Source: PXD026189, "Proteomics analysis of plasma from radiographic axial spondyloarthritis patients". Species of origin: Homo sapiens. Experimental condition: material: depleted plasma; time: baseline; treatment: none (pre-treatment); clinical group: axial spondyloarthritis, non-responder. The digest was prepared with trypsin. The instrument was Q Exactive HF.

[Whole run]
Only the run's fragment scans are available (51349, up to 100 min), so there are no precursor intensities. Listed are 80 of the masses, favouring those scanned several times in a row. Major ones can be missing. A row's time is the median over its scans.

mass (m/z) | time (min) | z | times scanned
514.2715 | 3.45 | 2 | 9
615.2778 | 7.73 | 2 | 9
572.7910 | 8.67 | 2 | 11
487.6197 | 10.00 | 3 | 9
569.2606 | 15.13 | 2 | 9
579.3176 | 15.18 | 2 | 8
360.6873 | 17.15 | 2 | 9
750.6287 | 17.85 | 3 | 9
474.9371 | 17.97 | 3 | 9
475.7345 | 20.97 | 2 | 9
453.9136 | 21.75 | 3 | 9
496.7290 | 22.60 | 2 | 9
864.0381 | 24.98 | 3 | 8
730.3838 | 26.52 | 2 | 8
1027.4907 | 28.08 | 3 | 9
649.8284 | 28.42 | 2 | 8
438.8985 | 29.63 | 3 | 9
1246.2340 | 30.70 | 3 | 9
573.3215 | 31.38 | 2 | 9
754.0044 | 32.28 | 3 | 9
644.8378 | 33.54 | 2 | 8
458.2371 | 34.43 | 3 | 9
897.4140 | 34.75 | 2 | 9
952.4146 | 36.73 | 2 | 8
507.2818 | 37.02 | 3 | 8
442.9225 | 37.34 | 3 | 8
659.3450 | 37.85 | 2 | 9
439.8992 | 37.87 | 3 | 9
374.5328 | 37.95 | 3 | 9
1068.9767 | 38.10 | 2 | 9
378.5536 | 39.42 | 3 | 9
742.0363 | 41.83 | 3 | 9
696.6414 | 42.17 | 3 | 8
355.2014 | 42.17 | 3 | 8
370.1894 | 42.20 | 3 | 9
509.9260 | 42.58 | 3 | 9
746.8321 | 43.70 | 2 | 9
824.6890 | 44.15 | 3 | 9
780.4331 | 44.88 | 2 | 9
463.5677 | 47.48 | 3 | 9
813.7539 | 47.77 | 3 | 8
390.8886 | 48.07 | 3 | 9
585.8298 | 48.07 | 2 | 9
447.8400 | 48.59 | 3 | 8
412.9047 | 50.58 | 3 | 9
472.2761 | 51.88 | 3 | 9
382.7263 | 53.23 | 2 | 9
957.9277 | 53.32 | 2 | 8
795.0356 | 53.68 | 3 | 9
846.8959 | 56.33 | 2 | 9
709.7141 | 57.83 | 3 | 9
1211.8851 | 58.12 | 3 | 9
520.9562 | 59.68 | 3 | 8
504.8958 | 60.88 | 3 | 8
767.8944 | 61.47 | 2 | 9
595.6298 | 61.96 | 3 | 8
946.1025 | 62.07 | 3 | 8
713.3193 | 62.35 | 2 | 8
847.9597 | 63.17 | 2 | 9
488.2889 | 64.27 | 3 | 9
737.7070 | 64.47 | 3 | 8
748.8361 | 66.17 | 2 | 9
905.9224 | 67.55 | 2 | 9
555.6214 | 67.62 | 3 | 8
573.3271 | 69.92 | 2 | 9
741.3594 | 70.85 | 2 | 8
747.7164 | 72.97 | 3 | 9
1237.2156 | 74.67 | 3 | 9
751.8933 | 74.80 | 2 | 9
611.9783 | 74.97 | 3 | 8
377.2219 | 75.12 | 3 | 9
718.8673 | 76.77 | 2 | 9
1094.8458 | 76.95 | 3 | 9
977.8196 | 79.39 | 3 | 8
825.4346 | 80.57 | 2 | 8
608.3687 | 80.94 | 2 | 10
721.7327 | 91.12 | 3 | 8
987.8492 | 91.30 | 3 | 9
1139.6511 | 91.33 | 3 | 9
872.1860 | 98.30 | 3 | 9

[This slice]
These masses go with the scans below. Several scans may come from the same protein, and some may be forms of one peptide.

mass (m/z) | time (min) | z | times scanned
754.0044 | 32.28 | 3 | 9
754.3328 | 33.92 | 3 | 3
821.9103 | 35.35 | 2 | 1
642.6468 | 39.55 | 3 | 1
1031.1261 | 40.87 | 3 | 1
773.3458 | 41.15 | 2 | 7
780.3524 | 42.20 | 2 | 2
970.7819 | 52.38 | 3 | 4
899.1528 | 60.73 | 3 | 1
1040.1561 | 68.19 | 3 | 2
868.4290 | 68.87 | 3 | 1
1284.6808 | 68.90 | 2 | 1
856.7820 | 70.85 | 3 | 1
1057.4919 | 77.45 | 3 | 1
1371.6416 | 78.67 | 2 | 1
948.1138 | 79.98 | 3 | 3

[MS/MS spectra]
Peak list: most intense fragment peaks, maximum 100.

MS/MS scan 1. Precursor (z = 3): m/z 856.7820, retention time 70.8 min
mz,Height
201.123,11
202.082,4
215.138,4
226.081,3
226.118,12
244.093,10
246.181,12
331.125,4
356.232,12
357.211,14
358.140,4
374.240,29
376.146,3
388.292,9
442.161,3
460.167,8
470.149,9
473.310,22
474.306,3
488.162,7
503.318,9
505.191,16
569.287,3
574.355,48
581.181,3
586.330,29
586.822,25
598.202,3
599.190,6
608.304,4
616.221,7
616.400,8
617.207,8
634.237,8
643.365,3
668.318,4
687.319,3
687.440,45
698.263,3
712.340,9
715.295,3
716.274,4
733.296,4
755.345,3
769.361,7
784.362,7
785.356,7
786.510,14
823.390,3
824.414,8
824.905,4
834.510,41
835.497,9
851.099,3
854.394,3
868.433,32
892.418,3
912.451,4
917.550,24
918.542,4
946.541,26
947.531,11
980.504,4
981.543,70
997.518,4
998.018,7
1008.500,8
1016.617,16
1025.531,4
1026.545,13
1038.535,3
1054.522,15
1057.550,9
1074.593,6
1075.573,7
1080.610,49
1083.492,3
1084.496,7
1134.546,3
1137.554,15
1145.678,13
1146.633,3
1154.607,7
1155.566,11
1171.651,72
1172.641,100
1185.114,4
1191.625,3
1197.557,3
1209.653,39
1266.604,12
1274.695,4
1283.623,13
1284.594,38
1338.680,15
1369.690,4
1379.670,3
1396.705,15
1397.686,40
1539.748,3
Fragment assignments: 1172.641 (y10), 687.440 (y6), 868.433 (b8), 946.541 (y8), 586.822 (y10(2+)), 1396.705 (b12), 1054.522 (b9), 1137.554 (b10-H2O), 357.211 (int(IDK)), 786.510 (y7), 1283.623 (b11), 1266.604 (b11-NH3), 1155.566 (b10), 201.123 (b2), 503.318 (y4), 712.340 (b6), 388.292 (y3), 616.400 (y5), 1075.573 (y9), 769.361 (b7), 998.018 (y17(2+) iso1), 1154.607 (y10-H2O), 997.518 (y17(2+)), 1379.670 (b12-NH3), 851.099 (precursor-NH3(3+)), 569.287 (b10-H2O(2+)), 643.365 (y11(2+))
Interpretation: SITC[Carbamidomethyl]IHGVWTQLPQ[Deamidated]C[Carbamidomethyl]VAIDKLK - 65% or SITC[Carbamidomethyl]IHGVWTQ[Deamidated]LPQC[Carbamidomethyl]VAIDKLK - 30%
From: Complement factor H (CFH, P08603)

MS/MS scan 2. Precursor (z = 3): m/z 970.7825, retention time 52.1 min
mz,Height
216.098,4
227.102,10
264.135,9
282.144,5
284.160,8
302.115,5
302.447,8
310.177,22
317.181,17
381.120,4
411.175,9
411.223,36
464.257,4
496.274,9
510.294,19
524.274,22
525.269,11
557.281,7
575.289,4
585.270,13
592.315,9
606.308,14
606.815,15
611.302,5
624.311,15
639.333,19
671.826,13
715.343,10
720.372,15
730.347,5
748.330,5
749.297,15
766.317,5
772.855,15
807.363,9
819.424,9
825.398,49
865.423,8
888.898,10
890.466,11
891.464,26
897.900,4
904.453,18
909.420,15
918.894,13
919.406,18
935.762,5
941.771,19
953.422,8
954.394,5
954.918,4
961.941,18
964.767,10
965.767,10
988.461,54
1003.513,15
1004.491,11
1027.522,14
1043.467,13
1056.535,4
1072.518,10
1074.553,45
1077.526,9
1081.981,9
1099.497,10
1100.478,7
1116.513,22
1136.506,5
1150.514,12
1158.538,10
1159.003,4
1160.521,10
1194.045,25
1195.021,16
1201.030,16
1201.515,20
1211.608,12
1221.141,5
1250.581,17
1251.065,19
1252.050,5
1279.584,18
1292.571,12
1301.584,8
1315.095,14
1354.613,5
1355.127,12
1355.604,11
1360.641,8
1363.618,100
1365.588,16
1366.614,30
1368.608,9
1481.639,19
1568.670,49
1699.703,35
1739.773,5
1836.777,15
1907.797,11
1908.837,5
Fragment assignments: 1363.618 (y24(2+)), 988.461 (y8), 1568.670 (y13), 825.398 (y7), 1074.553 (b11), 411.223 (y3), 1699.703 (y14), 1366.614 (y11), 1194.045 (y21(2+)), 310.177 (y2), 1116.513 (y9), 524.274 (b5), 1481.639 (y12), 941.771 (y25(3+)), 639.333 (y5), 510.294 (y4), 1279.584 (y10), 904.453 (b9), 961.941 (b18(2+)), 1250.581 (b23(2+)), 1201.030 (b22(2+)), 772.855 (b15(2+)), 606.815 (b12(2+) iso1), 1836.777 (y15), 909.420 (y24(3+)), 1003.513 (b10), 1315.095 (y23(2+)), 606.308 (b12(2+)), 1043.467 (b19(2+)), 671.826 (b13(2+)), 918.894 (y15(2+)), 1355.127 (y24-NH3(2+)), 1150.514 (y20(2+)), 1292.571 (b24-NH3(2+)), 1211.608 (b12), 1907.797 (y16), 1099.497 (y9-NH3), 715.343 (b14(2+)), 888.898 (b17-H2O(2+)), 227.102 (int(PE)), 964.767 (precursor-H2O(3+)), 264.135 (b3-H2O), 1081.981 (y19(2+)), 807.363 (b16-H2O(2+)), 496.274 (a5), 953.422 (b18-NH3(2+)), 730.347 (b7-H2O), 282.144 (b3), 1136.506 (b21(2+)), 954.394 (y16(2+)), 1354.613 (y24-H2O(2+)), 611.302 (b6), 1056.535 (b11-H2O), 897.900 (b17(2+))
Interpretation: SPPEISHGVVAHMSDSYQYGEEVTYK - 99%
From: Complement factor H (CFH, P08603)

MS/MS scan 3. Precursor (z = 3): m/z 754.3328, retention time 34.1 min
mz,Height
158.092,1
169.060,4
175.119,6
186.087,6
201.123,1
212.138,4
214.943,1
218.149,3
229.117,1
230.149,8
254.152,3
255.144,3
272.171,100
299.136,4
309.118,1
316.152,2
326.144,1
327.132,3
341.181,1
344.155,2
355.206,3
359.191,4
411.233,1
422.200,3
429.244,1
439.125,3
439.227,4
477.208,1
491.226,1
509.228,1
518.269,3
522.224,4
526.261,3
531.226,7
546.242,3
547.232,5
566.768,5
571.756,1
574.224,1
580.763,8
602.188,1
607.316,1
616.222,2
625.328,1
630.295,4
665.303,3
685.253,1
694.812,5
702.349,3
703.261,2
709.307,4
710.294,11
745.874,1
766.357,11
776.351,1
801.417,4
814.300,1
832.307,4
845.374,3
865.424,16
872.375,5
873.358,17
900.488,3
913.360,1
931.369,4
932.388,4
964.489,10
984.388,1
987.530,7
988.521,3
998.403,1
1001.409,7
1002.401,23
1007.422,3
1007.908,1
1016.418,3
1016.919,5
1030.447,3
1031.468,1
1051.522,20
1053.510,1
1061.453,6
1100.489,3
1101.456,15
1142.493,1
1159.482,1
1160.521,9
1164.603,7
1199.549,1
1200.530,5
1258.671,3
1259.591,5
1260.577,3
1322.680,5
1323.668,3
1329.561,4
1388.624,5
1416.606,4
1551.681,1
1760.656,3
Fragment assignments: 272.171 (y2), 1002.401 (y7), 873.358 (y6), 1101.456 (y8), 710.294 (y5), 1160.521 (b10), 580.763 (b10(2+)), 230.149 (b2), 531.226 (b9(2+)), 175.119 (y1), 1061.453 (b9), 547.232 (y4), 1259.591 (b11), 1016.919 (y16(2+) iso1), 1388.624 (b12), 694.812 (b12(2+)), 1200.530 (y9), 212.138 (b2-H2O), 1416.606 (y11), 359.191 (b3), 630.295 (b11(2+)), 1329.561 (y10), 299.136 (int(YY-CO)), 522.224 (b9-H2O(2+)), 845.374 (b7), 255.144 (y2-NH3), 665.303 (y10(2+)), 439.125 (int(YC[Carbamidomethyl]N[Deamidated])), 1016.418 (y16(2+)), 327.132 (int(YY)), 1007.422 (y16-H2O(2+)), 316.152 (int(SEV)), 1551.681 (b13), 201.123 (int(EV-CO)), 776.351 (b13(2+)), 229.117 (int(EV)), 602.188 (int(YYC[Carbamidomethyl]N[Deamidated])), 341.181 (b3-H2O), 158.092 (y1-NH3), 984.388 (y7-H2O), 1142.493 (b10-H2O), 571.756 (b10-H2O(2+)), 1007.908 (y16-NH3(2+))
Interpretation: TKEEYGHSEVVEYYC[Carbamidomethyl]N[Deamidated]PR - 99%
From: Complement factor H (CFH, P08603)

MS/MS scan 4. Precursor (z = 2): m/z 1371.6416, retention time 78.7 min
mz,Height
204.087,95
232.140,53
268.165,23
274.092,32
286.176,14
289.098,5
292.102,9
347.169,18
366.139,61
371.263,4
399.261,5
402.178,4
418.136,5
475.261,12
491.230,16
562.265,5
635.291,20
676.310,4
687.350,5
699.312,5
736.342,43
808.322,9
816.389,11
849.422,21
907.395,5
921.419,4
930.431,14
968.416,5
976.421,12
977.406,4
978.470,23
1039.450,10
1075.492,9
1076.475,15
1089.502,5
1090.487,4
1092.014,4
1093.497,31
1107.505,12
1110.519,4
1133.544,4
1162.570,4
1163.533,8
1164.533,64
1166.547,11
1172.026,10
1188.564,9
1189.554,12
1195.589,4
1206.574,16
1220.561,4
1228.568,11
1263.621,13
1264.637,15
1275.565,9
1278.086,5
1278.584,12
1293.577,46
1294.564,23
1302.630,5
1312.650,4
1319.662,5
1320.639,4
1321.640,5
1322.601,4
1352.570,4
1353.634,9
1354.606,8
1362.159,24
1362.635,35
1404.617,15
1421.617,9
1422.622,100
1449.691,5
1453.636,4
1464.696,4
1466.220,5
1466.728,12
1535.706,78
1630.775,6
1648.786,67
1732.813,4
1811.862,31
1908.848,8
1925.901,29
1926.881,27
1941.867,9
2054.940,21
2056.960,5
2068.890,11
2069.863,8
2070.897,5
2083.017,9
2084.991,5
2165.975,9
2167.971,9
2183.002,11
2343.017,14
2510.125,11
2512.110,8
Fragment assignments: 1422.622 (y12), 1535.706 (y13), 1648.786 (y14), 1164.533 (y10), 232.140 (y2), 1293.577 (y11), 736.342 (y6), 1362.635 (precursor-NH3(2+)), 1093.497 (b9), 1811.862 (y15), 1925.901 (y16), 1362.159 (precursor-H2O(2+)), 268.165 (b3-H2O), 978.470 (y8), 849.422 (y7), 2054.940 (y17), 635.291 (y5), 347.169 (y3), 1206.574 (b10), 1404.617 (y12-H2O), 1076.475 (b9-NH3), 930.431 (b8), 2343.017 (y19), 286.176 (b3), 1189.554 (b10-NH3), 475.261 (y4), 1107.505 (y9), 1278.584 (y21(2+) iso1), 1228.568 (y20(2+)), 816.389 (b7), 2183.002 (y18), 2510.125 (b21), 1172.026 (y19(2+)), 1275.565 (y11-H2O), 1075.492 (b9-H2O), 2165.975 (y18-NH3), 1188.564 (b10-H2O), 1908.848 (y16-NH3), 1630.775 (y14-H2O), 1319.662 (b11), 1278.086 (y21(2+)), 289.098 (int(C[Carbamidomethyl]Q)), 1302.630 (b11-NH3), 1089.502 (y9-H2O), 399.261 (b4), 687.350 (b6), 418.136 (int(C[Carbamidomethyl]QE)), 1090.487 (y9-NH3), 1092.014 (y18(2+)), 371.263 (a4), 402.178 (int(LC[Carbamidomethyl]Q))
Interpretation: VSVLC[Carbamidomethyl]QENYLIQ[Deamidated]EGEEITC[Carbamidomethyl]KDGR picked at isotope +1 - 90%
From: Complement factor H (CFH, P08603)

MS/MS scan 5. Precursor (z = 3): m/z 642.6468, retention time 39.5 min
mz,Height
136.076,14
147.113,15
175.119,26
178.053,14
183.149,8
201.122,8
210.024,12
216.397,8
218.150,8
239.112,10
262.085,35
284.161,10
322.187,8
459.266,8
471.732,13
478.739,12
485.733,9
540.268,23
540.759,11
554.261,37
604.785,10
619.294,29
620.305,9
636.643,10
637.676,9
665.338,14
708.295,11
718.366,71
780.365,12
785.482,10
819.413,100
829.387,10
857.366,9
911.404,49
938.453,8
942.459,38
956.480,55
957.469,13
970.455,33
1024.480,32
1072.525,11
Fragment assignments: 819.413 (y7), 718.366 (y6), 956.480 (y8), 942.459 (a8), 554.261 (b9(2+)), 970.455 (b8), 619.294 (y5), 175.119 (y1), 478.739 (y8(2+)), 239.112 (int(HT)), 636.643 (precursor-H2O(3+)), 604.785 (b10(2+)), 857.366 (b7), 485.733 (b8(2+)), 938.453 (y8-H2O), 201.122 (int(TV)), 459.266 (y4)
Interpretation: C[Pyro-carbamidomethyl]RGKEGWIHTVC[Carbamidomethyl]INGR - 35%
From: Complement factor H (CFH, P08603), if the peptide is right

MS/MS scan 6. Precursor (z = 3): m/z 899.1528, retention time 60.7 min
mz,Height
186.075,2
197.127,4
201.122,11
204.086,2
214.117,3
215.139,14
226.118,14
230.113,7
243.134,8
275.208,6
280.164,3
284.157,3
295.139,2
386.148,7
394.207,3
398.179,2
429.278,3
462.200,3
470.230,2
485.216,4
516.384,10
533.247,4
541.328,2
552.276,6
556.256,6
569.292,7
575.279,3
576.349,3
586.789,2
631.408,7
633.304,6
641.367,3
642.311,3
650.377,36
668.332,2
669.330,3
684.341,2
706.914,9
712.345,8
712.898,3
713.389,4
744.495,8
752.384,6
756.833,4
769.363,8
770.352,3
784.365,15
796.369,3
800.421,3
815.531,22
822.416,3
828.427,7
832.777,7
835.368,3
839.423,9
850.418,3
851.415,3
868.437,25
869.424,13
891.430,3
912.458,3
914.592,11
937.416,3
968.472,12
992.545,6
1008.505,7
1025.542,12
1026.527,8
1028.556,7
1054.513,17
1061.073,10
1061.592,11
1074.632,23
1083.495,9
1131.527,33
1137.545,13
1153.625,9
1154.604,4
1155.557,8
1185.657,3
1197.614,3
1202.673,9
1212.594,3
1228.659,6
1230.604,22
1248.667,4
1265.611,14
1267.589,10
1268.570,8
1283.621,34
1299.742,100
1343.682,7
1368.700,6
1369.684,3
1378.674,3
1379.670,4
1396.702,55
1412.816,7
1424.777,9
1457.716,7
Fragment assignments: 1299.742 (y11), 1396.702 (b12), 650.377 (y11(2+)), 1283.621 (b11), 868.437 (b8), 1074.632 (y9), 815.531 (y7), 1054.513 (b9), 1265.611 (b11-H2O), 226.118 (int(PQ)), 215.139 (int(IT)), 1137.545 (b10-H2O), 201.122 (b2), 914.592 (y8), 1061.073 (y18(2+)), 516.384 (y4), 706.914 (y12(2+)), 1202.673 (y10), 1155.557 (b10), 712.345 (b6), 744.495 (y6), 769.363 (b7), 631.408 (y5), 386.148 (int(PQC[Carbamidomethyl])), 230.113 (int(TQ)), 1412.816 (y12), 992.545 (y17(2+)), 275.208 (y2), 556.256 (int(PQC[Carbamidomethyl]VA)), 633.304 (b11-H2O(2+)), 1368.700 (a12), 1379.670 (b12-NH3), 485.216 (int(PQC[Carbamidomethyl]V)), 1154.604 (b20(2+)), 197.127 (int(IT-H2O)), 642.311 (b11(2+)), 1378.674 (b12-H2O), 1185.657 (y10-NH3), 641.367 (y11-H2O(2+)), 891.430 (b15(2+)), 284.157 (b3-H2O), 462.200 (b4), 575.279 (b5), 850.418 (b8-H2O)
Interpretation: SITC[Carbamidomethyl]IHGVWTQLPQC[Carbamidomethyl]VAIDKLKK - 99%
From: Complement factor H (CFH, P08603)
Likely also present: VNQNLVYESGSLNFSK (2+, m/z 899.95): 214.117 (b2), 839.423 (y8), 1131.527 (y10), 1343.682 (y12), 1457.716 (y13)

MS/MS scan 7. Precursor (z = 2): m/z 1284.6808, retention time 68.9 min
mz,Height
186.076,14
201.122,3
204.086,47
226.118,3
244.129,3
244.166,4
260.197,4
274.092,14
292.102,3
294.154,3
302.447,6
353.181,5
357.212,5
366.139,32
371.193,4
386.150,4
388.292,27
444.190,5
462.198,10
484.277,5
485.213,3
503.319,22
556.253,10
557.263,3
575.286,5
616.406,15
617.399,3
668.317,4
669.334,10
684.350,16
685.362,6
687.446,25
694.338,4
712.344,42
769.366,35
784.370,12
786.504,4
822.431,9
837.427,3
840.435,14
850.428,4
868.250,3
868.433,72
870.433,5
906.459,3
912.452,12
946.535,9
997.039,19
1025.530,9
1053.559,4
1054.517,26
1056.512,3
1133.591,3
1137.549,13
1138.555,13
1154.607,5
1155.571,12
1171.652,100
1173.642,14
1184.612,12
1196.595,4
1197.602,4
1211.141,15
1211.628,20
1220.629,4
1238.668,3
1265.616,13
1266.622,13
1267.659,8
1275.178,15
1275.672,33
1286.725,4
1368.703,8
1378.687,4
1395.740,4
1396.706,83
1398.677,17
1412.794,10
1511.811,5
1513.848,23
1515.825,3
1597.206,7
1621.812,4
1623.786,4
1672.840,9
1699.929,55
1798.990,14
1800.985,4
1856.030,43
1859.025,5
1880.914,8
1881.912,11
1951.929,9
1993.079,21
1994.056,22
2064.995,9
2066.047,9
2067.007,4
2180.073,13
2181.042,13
Fragment assignments: 1171.652 (y10), 1396.706 (b12), 868.433 (b8), 1699.929 (y14), 1856.030 (y16), 712.344 (b6), 769.366 (b7), 1275.672 (precursor-NH3(2+)), 388.292 (y3), 1054.517 (b9), 687.446 (y6), 1513.848 (y13), 503.319 (y4), 1993.079 (y17), 997.039 (y17(2+)), 684.350 (a6), 1275.178 (precursor-H2O(2+)), 616.406 (y5), 1211.141 (b21(2+)), 840.435 (a8), 1798.990 (y15), 1266.622 (b11-H2O iso1), 1138.555 (b10-H2O iso1), 1265.616 (b11-H2O), 1137.549 (b10-H2O), 2180.073 (b19), 1155.571 (b10), 1881.912 (b16 iso1), 462.198 (b4), 1412.794 (y12), 556.253 (int(PQC[Carbamidomethyl]VA)), 1951.929 (b17), 946.535 (y8), 2064.995 (b18), 1880.914 (b16), 1368.703 (a12), 444.190 (b4-H2O), 575.286 (b5), 357.212 (int(IDK)), 1154.607 (y10-NH3), 786.504 (y7), 386.150 (int(PQC[Carbamidomethyl])), 1378.687 (b12-H2O), 1621.812 (b14), 850.428 (b8-H2O), 260.197 (y2), 1395.740 (y12-NH3), 694.338 (b6-H2O), 201.122 (b2), 1133.591 (y19(2+)), 226.118 (int(PQ)), 294.154 (int(HGV)), 244.129 (int(DK))
Interpretation: SITC[Carbamidomethyl]IHGVWTQLPQC[Carbamidomethyl]VAIDKLK picked at isotope +1 - 99%
From: Complement factor H (CFH, P08603)

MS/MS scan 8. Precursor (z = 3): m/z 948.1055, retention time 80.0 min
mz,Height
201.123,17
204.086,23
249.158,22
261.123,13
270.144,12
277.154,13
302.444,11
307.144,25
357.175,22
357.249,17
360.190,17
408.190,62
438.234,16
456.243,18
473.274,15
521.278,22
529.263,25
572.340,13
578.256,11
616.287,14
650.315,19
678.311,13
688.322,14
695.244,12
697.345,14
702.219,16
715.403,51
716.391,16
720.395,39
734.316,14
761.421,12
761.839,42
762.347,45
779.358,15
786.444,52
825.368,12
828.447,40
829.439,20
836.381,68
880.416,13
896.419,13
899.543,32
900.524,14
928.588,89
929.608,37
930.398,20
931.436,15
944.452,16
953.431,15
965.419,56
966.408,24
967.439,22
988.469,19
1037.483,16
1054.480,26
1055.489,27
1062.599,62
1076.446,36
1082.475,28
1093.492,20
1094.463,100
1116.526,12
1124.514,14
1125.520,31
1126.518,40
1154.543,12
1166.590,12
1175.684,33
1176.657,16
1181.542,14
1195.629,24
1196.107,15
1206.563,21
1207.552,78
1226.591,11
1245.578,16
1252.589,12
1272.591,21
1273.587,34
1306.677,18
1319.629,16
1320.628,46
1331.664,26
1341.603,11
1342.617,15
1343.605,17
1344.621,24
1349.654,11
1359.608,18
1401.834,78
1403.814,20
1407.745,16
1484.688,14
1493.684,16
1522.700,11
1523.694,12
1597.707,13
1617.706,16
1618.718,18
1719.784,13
Fragment assignments: 1094.463 (y9), 1207.552 (y10), 836.381 (y7), 408.190 (y3), 965.419 (y8), 1320.628 (y11), 762.347 (y6-NH3), 761.839 (b13(2+)), 828.447 (b8), 1076.446 (y9-H2O), 1055.489 (y17-H2O(2+)), 307.144 (y2), 529.263 (b5), 521.278 (y4), 988.469 (b9), 650.315 (y5), 1359.608 (b12), 1618.718 (b14-NH3), 1245.578 (b11), 779.358 (y6), 1342.617 (b12-NH3), 697.345 (b7-H2O), 616.287 (b6), 1116.526 (b10), 1523.694 (b13 iso1), 1341.603 (b12-H2O), 1522.700 (b13)
Interpretation: DGEKVSVLC[Carbamidomethyl]QENYLIQ[Deamidated]EGEEITC[Carbamidomethyl]K - 98%
From: Complement factor H (CFH, P08603)

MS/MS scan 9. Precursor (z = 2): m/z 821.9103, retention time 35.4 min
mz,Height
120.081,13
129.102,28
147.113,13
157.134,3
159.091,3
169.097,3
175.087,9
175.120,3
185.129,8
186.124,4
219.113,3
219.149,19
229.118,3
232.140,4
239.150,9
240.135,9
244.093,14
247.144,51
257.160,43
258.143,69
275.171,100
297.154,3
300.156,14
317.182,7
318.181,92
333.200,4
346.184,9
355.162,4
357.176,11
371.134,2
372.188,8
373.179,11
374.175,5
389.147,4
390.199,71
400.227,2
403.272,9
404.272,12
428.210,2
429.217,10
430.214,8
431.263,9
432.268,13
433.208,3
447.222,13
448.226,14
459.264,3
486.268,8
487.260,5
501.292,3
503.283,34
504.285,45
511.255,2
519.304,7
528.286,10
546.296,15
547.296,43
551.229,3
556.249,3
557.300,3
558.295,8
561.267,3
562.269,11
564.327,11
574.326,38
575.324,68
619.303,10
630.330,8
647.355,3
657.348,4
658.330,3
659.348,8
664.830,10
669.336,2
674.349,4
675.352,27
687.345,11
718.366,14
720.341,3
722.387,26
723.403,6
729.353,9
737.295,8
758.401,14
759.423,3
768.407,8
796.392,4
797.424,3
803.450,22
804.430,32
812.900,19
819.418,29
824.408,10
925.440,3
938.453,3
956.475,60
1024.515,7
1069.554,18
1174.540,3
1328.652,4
Fragment assignments: 956.475 (y8), 819.418 (y7), 812.900 (precursor-H2O(2+)), 1069.554 (y9), 718.366 (y6), 687.345 (b6), 664.830 (y11(2+)), 619.303 (y5), 824.408 (b7), 346.184 (y3), 729.353 (y12(2+)), 659.348 (a6), 372.188 (b4), 1024.515 (b9), 355.162 (b4-NH3), 1328.652 (y11), 186.124 (b2), 232.140 (y2), 297.154 (b3-H2O), 720.341 (y12-H2O(2+)), 459.264 (y4), 556.249 (b5-H2O), 925.440 (b8), 938.453 (y8-H2O), 169.097 (b2-NH3), 175.120 (y1), 159.091 (immonium W), 669.336 (b6-H2O)
Interpretation: GKEGW[Oxidation]IHTVC[Carbamidomethyl]INGR - 85%
From: Complement factor H (CFH, P08603)

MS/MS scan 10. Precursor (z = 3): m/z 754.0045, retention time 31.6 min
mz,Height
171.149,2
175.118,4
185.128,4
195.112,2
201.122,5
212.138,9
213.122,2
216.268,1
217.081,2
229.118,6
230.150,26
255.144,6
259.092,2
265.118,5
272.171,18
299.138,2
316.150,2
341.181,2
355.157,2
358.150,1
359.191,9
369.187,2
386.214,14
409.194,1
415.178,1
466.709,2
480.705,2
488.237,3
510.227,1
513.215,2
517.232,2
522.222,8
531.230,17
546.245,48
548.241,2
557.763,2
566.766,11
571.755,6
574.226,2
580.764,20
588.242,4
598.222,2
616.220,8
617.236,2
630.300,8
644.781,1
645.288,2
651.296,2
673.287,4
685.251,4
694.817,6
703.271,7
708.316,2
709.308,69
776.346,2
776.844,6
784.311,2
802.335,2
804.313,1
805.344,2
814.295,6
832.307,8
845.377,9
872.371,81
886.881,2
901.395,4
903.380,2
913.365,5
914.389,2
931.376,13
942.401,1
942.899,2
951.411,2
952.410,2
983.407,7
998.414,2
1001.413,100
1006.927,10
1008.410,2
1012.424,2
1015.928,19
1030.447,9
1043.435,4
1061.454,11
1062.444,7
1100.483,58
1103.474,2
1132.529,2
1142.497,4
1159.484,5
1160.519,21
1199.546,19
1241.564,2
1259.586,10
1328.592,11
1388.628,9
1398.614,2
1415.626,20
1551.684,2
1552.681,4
Compared with scan 3, this peptide measures about 0.98 Da lighter. The peaks in common include scan 3's b11, b11(2+), b12, b12(2+), b13, b13(2+), y1 and y2. Shifted by that mass: scan 3's y4 to 546.245, y5 to 709.308, y6 to 872.371, y7 to 1001.413, y8 to 1100.483.
Fragment assignments: 1001.413 (y7), 872.371 (y6), 709.308 (y5), 1100.483 (y8), 546.245 (y4), 230.150 (b2), 1160.519 (b10), 580.764 (b10(2+)), 1415.626 (y11), 1199.546 (y9), 1015.928 (y16(2+)), 272.171 (y2), 531.230 (b9(2+)), 386.214 (y3), 1061.454 (b9), 1328.592 (y10), 1259.586 (b11), 1006.927 (y16-H2O(2+)), 212.138 (b2-H2O), 845.377 (b7), 359.191 (b3), 1388.628 (b12), 522.222 (b9-H2O(2+)), 630.300 (b11(2+)), 983.407 (y7-H2O), 255.144 (y2-NH3), 694.817 (b12(2+)), 571.755 (b10-H2O(2+)), 229.118 (int(EV)), 776.844 (y12(2+)), 201.122 (int(EV-CO)), 1142.497 (b10-H2O), 175.118 (y1), 1552.681 (y12), 1043.435 (b17(2+)), 488.237 (b4), 341.181 (b3-H2O), 651.296 (b5), 1551.684 (b13), 217.081 (int(SE)), 942.899 (y15-NH3(2+)), 708.316 (b6), 316.150 (int(SEV)), 886.881 (y14(2+)), 1132.529 (a10), 259.092 (int(EE)), 776.346 (b13(2+)), 213.122 (b2-NH3), 466.709 (b8(2+)), 369.187 (y3-NH3), 355.157 (y5(2+)), 951.411 (y15(2+)), 914.389 (b8-H2O), 942.401 (y15-H2O(2+)), 358.150 (int(YGH))
Interpretation: TKEEYGHSEVVEYYC[Carbamidomethyl]NPR - 99%
From: Complement factor H (CFH, P08603)

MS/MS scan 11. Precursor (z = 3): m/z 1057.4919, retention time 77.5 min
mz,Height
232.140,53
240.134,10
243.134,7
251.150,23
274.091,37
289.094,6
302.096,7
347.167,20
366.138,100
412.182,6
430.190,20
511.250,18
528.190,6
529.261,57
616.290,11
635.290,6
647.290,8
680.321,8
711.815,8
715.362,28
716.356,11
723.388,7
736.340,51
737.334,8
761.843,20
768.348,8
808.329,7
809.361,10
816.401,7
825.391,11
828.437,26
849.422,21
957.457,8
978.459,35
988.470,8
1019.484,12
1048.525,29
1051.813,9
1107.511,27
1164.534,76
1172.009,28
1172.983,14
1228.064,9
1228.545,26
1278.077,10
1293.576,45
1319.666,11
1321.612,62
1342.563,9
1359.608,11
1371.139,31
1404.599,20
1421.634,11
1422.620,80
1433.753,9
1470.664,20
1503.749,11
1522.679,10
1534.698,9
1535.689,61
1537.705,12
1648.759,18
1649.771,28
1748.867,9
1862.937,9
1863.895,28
Compared with scan 8, this peptide measures about 328.16 Da heavier. Recurring here: scan 8's b5, b6, b8, b9, b12, b13 and b13(2+). Moved by the same mass: that scan's y2 to 635.290 (y5 here), y3 to 736.340 (y6 here), y4 to 849.422 (y7 here), y5 to 978.459 (y8 here), y6 to 1107.511 (y9 here).
Fragment assignments: 1422.620 (y12), 1164.534 (y10), 1321.612 (y22(2+)), 1535.689 (y13), 529.261 (b5), 232.140 (y2), 736.340 (y6), 1293.576 (y11), 978.459 (y8), 1371.139 (y23(2+)), 1649.771 (y14 iso1), 1172.009 (y19(2+)), 715.362 (b7), 1107.511 (y9), 828.437 (b8), 1228.545 (y20(2+)), 849.422 (y7), 761.843 (b13(2+)), 347.167 (y3), 1404.599 (y12-H2O), 430.190 (b4), 1648.759 (y14), 511.250 (b5-H2O), 616.290 (b6), 1359.608 (b12), 1278.077 (y21(2+)), 1522.679 (b13), 1051.813 (precursor-NH3(3+)), 1748.867 (b15), 988.470 (b9), 680.321 (b12(2+)), 768.348 (y13(2+)), 711.815 (y12(2+)), 647.290 (y11(2+)), 302.096 (b3), 243.134 (int(IQ[Deamidated])), 289.094 (int(C[Carbamidomethyl]Q)), 635.290 (y5), 412.182 (b4-H2O)
Interpretation: DGEKVSVLC[Carbamidomethyl]QENYLIQ[Deamidated]EGEEITC[Carbamidomethyl]KDGR - 99%
From: Complement factor H (CFH, P08603)

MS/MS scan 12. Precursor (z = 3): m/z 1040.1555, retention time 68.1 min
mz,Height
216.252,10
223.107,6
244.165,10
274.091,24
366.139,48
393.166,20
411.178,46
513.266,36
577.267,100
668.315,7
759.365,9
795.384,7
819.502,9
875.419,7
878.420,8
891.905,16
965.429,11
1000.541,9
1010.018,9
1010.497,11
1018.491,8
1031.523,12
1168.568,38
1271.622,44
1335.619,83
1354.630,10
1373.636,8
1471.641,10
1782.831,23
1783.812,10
Fragment assignments: 577.267 (y5), 1335.619 (y12), 411.178 (b3), 1271.622 (y12-CH4SO), 513.266 (y5-CH4SO), 1782.831 (b15), 393.166 (b3-H2O), 891.905 (b15(2+)), 965.429 (b8), 759.365 (y14-H2O(2+)), 1018.491 (precursor-CH4SO(3+)), 668.315 (y12(2+)), 875.419 (y8)
Interpretation: WSHPPSC[Carbamidomethyl]IKTDC[Carbamidomethyl]LSLPSFENAIPM[Oxidation]GEK picked at isotope +1 - 55%
From: Complement factor H (CFH, P08603), if the peptide is right

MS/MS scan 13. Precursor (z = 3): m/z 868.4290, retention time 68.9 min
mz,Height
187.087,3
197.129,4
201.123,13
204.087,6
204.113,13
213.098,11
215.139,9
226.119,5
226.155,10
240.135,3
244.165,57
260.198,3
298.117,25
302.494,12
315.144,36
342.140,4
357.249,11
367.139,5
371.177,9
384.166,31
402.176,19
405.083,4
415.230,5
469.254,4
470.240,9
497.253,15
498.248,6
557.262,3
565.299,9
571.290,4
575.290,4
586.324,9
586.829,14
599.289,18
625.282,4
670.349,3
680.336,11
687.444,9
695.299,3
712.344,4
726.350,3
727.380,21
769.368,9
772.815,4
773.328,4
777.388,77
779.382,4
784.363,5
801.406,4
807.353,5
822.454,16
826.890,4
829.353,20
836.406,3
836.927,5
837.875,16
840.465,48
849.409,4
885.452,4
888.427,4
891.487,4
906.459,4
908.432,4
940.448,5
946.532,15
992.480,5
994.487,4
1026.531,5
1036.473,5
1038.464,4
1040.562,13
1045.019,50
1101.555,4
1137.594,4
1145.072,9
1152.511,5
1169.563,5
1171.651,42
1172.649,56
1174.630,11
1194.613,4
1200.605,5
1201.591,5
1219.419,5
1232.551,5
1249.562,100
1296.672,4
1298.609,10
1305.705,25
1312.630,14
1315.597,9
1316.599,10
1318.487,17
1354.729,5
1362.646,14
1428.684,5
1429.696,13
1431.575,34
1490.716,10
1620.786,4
Fragment assignments: 1249.562 (y11), 777.388 (y7), 1045.019 (y18(2+)), 315.144 (b2), 384.166 (b3-H2O), 298.117 (b2-NH3), 727.380 (int(PLC[Carbamidomethyl]VEK)), 402.176 (b3), 599.289 (int(PLC[Carbamidomethyl]VE)), 497.253 (b4-H2O), 1362.646 (y12), 213.098 (y2), 680.336 (y6), 565.299 (int(PPQIE)), 470.240 (int(PLC[Carbamidomethyl]V)), 1145.072 (y20(2+)), 371.177 (int(PLC[Carbamidomethyl])), 1354.729 (b11), 992.480 (y9), 1152.511 (y10), 888.427 (y8-NH3), 342.140 (y3), 1101.555 (y19(2+)), 625.282 (y11(2+))
Interpretation: WQSIPLC[Carbamidomethyl]VEKIPC[Carbamidomethyl]SQPPQIEHG - 99%
From: Complement factor H (CFH, P08603)

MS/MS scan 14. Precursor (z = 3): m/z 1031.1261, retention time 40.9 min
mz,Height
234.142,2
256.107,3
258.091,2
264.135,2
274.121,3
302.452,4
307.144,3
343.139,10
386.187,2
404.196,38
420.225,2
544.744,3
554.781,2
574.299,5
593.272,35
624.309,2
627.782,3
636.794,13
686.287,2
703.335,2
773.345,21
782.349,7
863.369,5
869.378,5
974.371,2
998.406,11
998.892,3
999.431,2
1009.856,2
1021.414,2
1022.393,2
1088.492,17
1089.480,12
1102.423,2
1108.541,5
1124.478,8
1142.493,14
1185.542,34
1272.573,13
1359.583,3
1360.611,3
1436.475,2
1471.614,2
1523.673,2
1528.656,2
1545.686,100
Fragment assignments: 1545.686 (y13), 404.196 (y3), 593.272 (y10(2+)), 1185.542 (y10), 773.345 (y13(2+)), 1088.492 (y9), 1272.573 (y11), 636.794 (y11(2+)), 863.369 (y7), 574.299 (y5), 627.782 (y11-H2O(2+)), 544.744 (y9(2+)), 1359.583 (y12), 274.121 (int(WS)), 307.144 (y2), 256.107 (int(WS-H2O)), 1471.614 (b25(2+)), 1528.656 (y13-NH3), 386.187 (y3-H2O), 703.335 (y6), 258.091 (int(PC[Carbamidomethyl]))
Interpretation: ISEENETTC[Carbamidomethyl]YMGKWSSPPQC[Carbamidomethyl]EGLPC[Carbamidomethyl]K picked at isotope +3 - 85% or ISEEN[Deamidated]ETTC[Carbamidomethyl]YMGKWSSPPQC[Carbamidomethyl]EGLPC[Carbamidomethyl]K picked at isotope +2 - 5%
From: Complement factor H (CFH, P08603)

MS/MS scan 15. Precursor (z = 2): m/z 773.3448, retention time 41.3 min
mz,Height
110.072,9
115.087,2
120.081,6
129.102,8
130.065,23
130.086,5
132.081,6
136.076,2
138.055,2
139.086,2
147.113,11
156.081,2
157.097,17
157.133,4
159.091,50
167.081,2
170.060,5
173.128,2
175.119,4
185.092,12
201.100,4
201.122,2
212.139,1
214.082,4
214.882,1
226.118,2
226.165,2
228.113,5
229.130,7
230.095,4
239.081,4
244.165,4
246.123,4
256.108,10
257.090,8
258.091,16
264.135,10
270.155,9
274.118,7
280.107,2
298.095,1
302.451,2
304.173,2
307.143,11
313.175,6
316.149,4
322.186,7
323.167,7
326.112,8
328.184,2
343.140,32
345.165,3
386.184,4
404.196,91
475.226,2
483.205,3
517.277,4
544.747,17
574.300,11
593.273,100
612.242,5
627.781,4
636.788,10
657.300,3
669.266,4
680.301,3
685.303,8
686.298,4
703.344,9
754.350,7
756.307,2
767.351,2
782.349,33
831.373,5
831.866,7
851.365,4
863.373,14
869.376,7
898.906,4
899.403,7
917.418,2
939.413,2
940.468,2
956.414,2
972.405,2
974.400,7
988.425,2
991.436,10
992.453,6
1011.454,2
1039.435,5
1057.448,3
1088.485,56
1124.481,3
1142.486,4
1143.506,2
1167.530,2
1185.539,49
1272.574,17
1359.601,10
Fragment assignments: 593.273 (y10(2+)), 404.196 (y3), 1088.485 (y9), 159.091 (immonium W), 1185.539 (y10), 343.140 (b3-H2O), 157.097 (int(SP-CO)), 1272.574 (y11), 544.747 (y9(2+)), 258.091 (int(PC[Carbamidomethyl])), 863.373 (y7), 185.092 (int(SP)), 307.143 (y2), 147.113 (y1), 574.300 (y5), 636.788 (y11(2+)), 256.108 (b2-H2O), 1359.601 (y12), 991.436 (y8), 703.344 (y6), 129.102 (y1-H2O), 274.118 (b2), 974.400 (y8-NH3), 130.086 (y1-NH3), 612.242 (int(PPQC[Carbamidomethyl]E)), 627.781 (y11-H2O(2+)), 246.123 (a2), 386.184 (y3-H2O), 1142.486 (b10), 517.277 (y4), 669.266 (int(PPQC[Carbamidomethyl]EG)), 230.095 (int(PC[Carbamidomethyl]-CO)), 680.301 (y12(2+)), 483.205 (int(PPQC[Carbamidomethyl])), 1124.481 (b10-H2O), 226.118 (int(PQ)), 167.081 (int(SP-H2O)), 1167.530 (y10-H2O)
Interpretation: WSSPPQC[Carbamidomethyl]EGLPC[Carbamidomethyl]K - 99%
From: Complement factor H (CFH, P08603)

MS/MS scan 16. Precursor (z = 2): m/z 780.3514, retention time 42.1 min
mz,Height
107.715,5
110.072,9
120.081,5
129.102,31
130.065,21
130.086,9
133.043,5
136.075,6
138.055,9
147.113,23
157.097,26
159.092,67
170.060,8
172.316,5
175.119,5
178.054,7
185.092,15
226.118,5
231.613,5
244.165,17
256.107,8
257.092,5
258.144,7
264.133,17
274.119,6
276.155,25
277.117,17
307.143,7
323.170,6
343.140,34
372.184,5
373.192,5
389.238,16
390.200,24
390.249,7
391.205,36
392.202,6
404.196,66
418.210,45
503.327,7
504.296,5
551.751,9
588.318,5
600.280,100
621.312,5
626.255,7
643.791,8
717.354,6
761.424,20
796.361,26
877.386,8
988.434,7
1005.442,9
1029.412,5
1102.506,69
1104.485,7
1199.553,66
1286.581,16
Compared with scan 15, the neutral mass is about 14.01 Da heavier. Shared peaks include scan 15's b2 and y1. Moved by the same mass: scan 15's y3 to 418.210, y5 to 588.318, y6 to 717.354, y7 to 877.386, y8 to 1005.442.
Fragment assignments: 600.280 (y10(2+)), 1102.506 (y9), 159.092 (immonium W), 1199.553 (y10), 418.210 (y3), 343.140 (b3-H2O), 129.102 (y1-H2O), 157.097 (int(SP-CO)), 147.113 (y1), 1286.581 (y11), 185.092 (int(SP)), 551.751 (y9(2+)), 130.086 (y1-NH3), 1005.442 (y8), 643.791 (y11(2+)), 877.386 (y7), 256.107 (b2-H2O), 988.434 (y8-NH3), 274.119 (b2), 323.170 (int(PPQ)), 717.354 (y6), 133.043 (immonium C(cam)), 1029.412 (b9), 226.118 (int(PQ)), 588.318 (y5)
Interpretation: WSSPPQC[Carbamidomethyl]EGLPC[Propionamide]K - 75%
From: Complement factor H (CFH, P08603), if the peptide is right

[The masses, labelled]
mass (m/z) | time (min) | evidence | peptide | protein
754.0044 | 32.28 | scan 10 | TKEEYGHSEVVEYYC[Carbamidomethyl]NPR | CFH
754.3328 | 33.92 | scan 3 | TKEEYGHSEVVEYYC[Carbamidomethyl]N[Deamidated]PR | CFH
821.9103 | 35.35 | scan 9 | GKEGW[Oxidation]IHTVC[Carbamidomethyl]INGR | CFH
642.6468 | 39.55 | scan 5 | C[Pyro-carbamidomethyl]RGKEGWIHTVC[Carbamidomethyl]INGR (only a guess) | CFH, if the peptide is right
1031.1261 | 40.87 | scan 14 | ISEENETTC[Carbamidomethyl]YMGKWSSPPQC[Carbamidomethyl]EGLPC[Carbamidomethyl]K picked at isotope +3 | CFH
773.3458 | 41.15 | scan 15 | WSSPPQC[Carbamidomethyl]EGLPC[Carbamidomethyl]K | CFH
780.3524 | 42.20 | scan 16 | WSSPPQC[Carbamidomethyl]EGLPC[Propionamide]K (uncertain) | CFH, if the peptide is right
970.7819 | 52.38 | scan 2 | SPPEISHGVVAHMSDSYQYGEEVTYK | CFH
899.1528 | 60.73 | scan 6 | SITC[Carbamidomethyl]IHGVWTQLPQC[Carbamidomethyl]VAIDKLKK | CFH
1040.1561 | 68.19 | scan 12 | WSHPPSC[Carbamidomethyl]IKTDC[Carbamidomethyl]LSLPSFENAIPM[Oxidation]GEK picked at isotope +1 (uncertain) | CFH, if the peptide is right
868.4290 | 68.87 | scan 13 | WQSIPLC[Carbamidomethyl]VEKIPC[Carbamidomethyl]SQPPQIEHG | CFH
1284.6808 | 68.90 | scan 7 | SITC[Carbamidomethyl]IHGVWTQLPQC[Carbamidomethyl]VAIDKLK picked at isotope +1 | CFH
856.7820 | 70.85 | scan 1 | SITC[Carbamidomethyl]IHGVWTQLPQ[Deamidated]C[Carbamidomethyl]VAIDKLK (site uncertain) | CFH
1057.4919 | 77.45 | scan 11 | DGEKVSVLC[Carbamidomethyl]QENYLIQ[Deamidated]EGEEITC[Carbamidomethyl]KDGR | CFH
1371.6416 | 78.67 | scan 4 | VSVLC[Carbamidomethyl]QENYLIQ[Deamidated]EGEEITC[Carbamidomethyl]KDGR picked at isotope +1 | CFH
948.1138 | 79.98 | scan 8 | DGEKVSVLC[Carbamidomethyl]QENYLIQ[Deamidated]EGEEITC[Carbamidomethyl]K | CFH

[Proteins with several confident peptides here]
- Scans 1, 2, 3, 4, 6, 7, 8, 9, 10, 11, 13, 14 and 15: 11 peptides of Complement factor H (CFH, P08603). These scans cover residues 645-662, 730-752, 783-796, 831-879 and 907-958 of its 1231 residues. Scans 5, 12 and 16 may belong here too.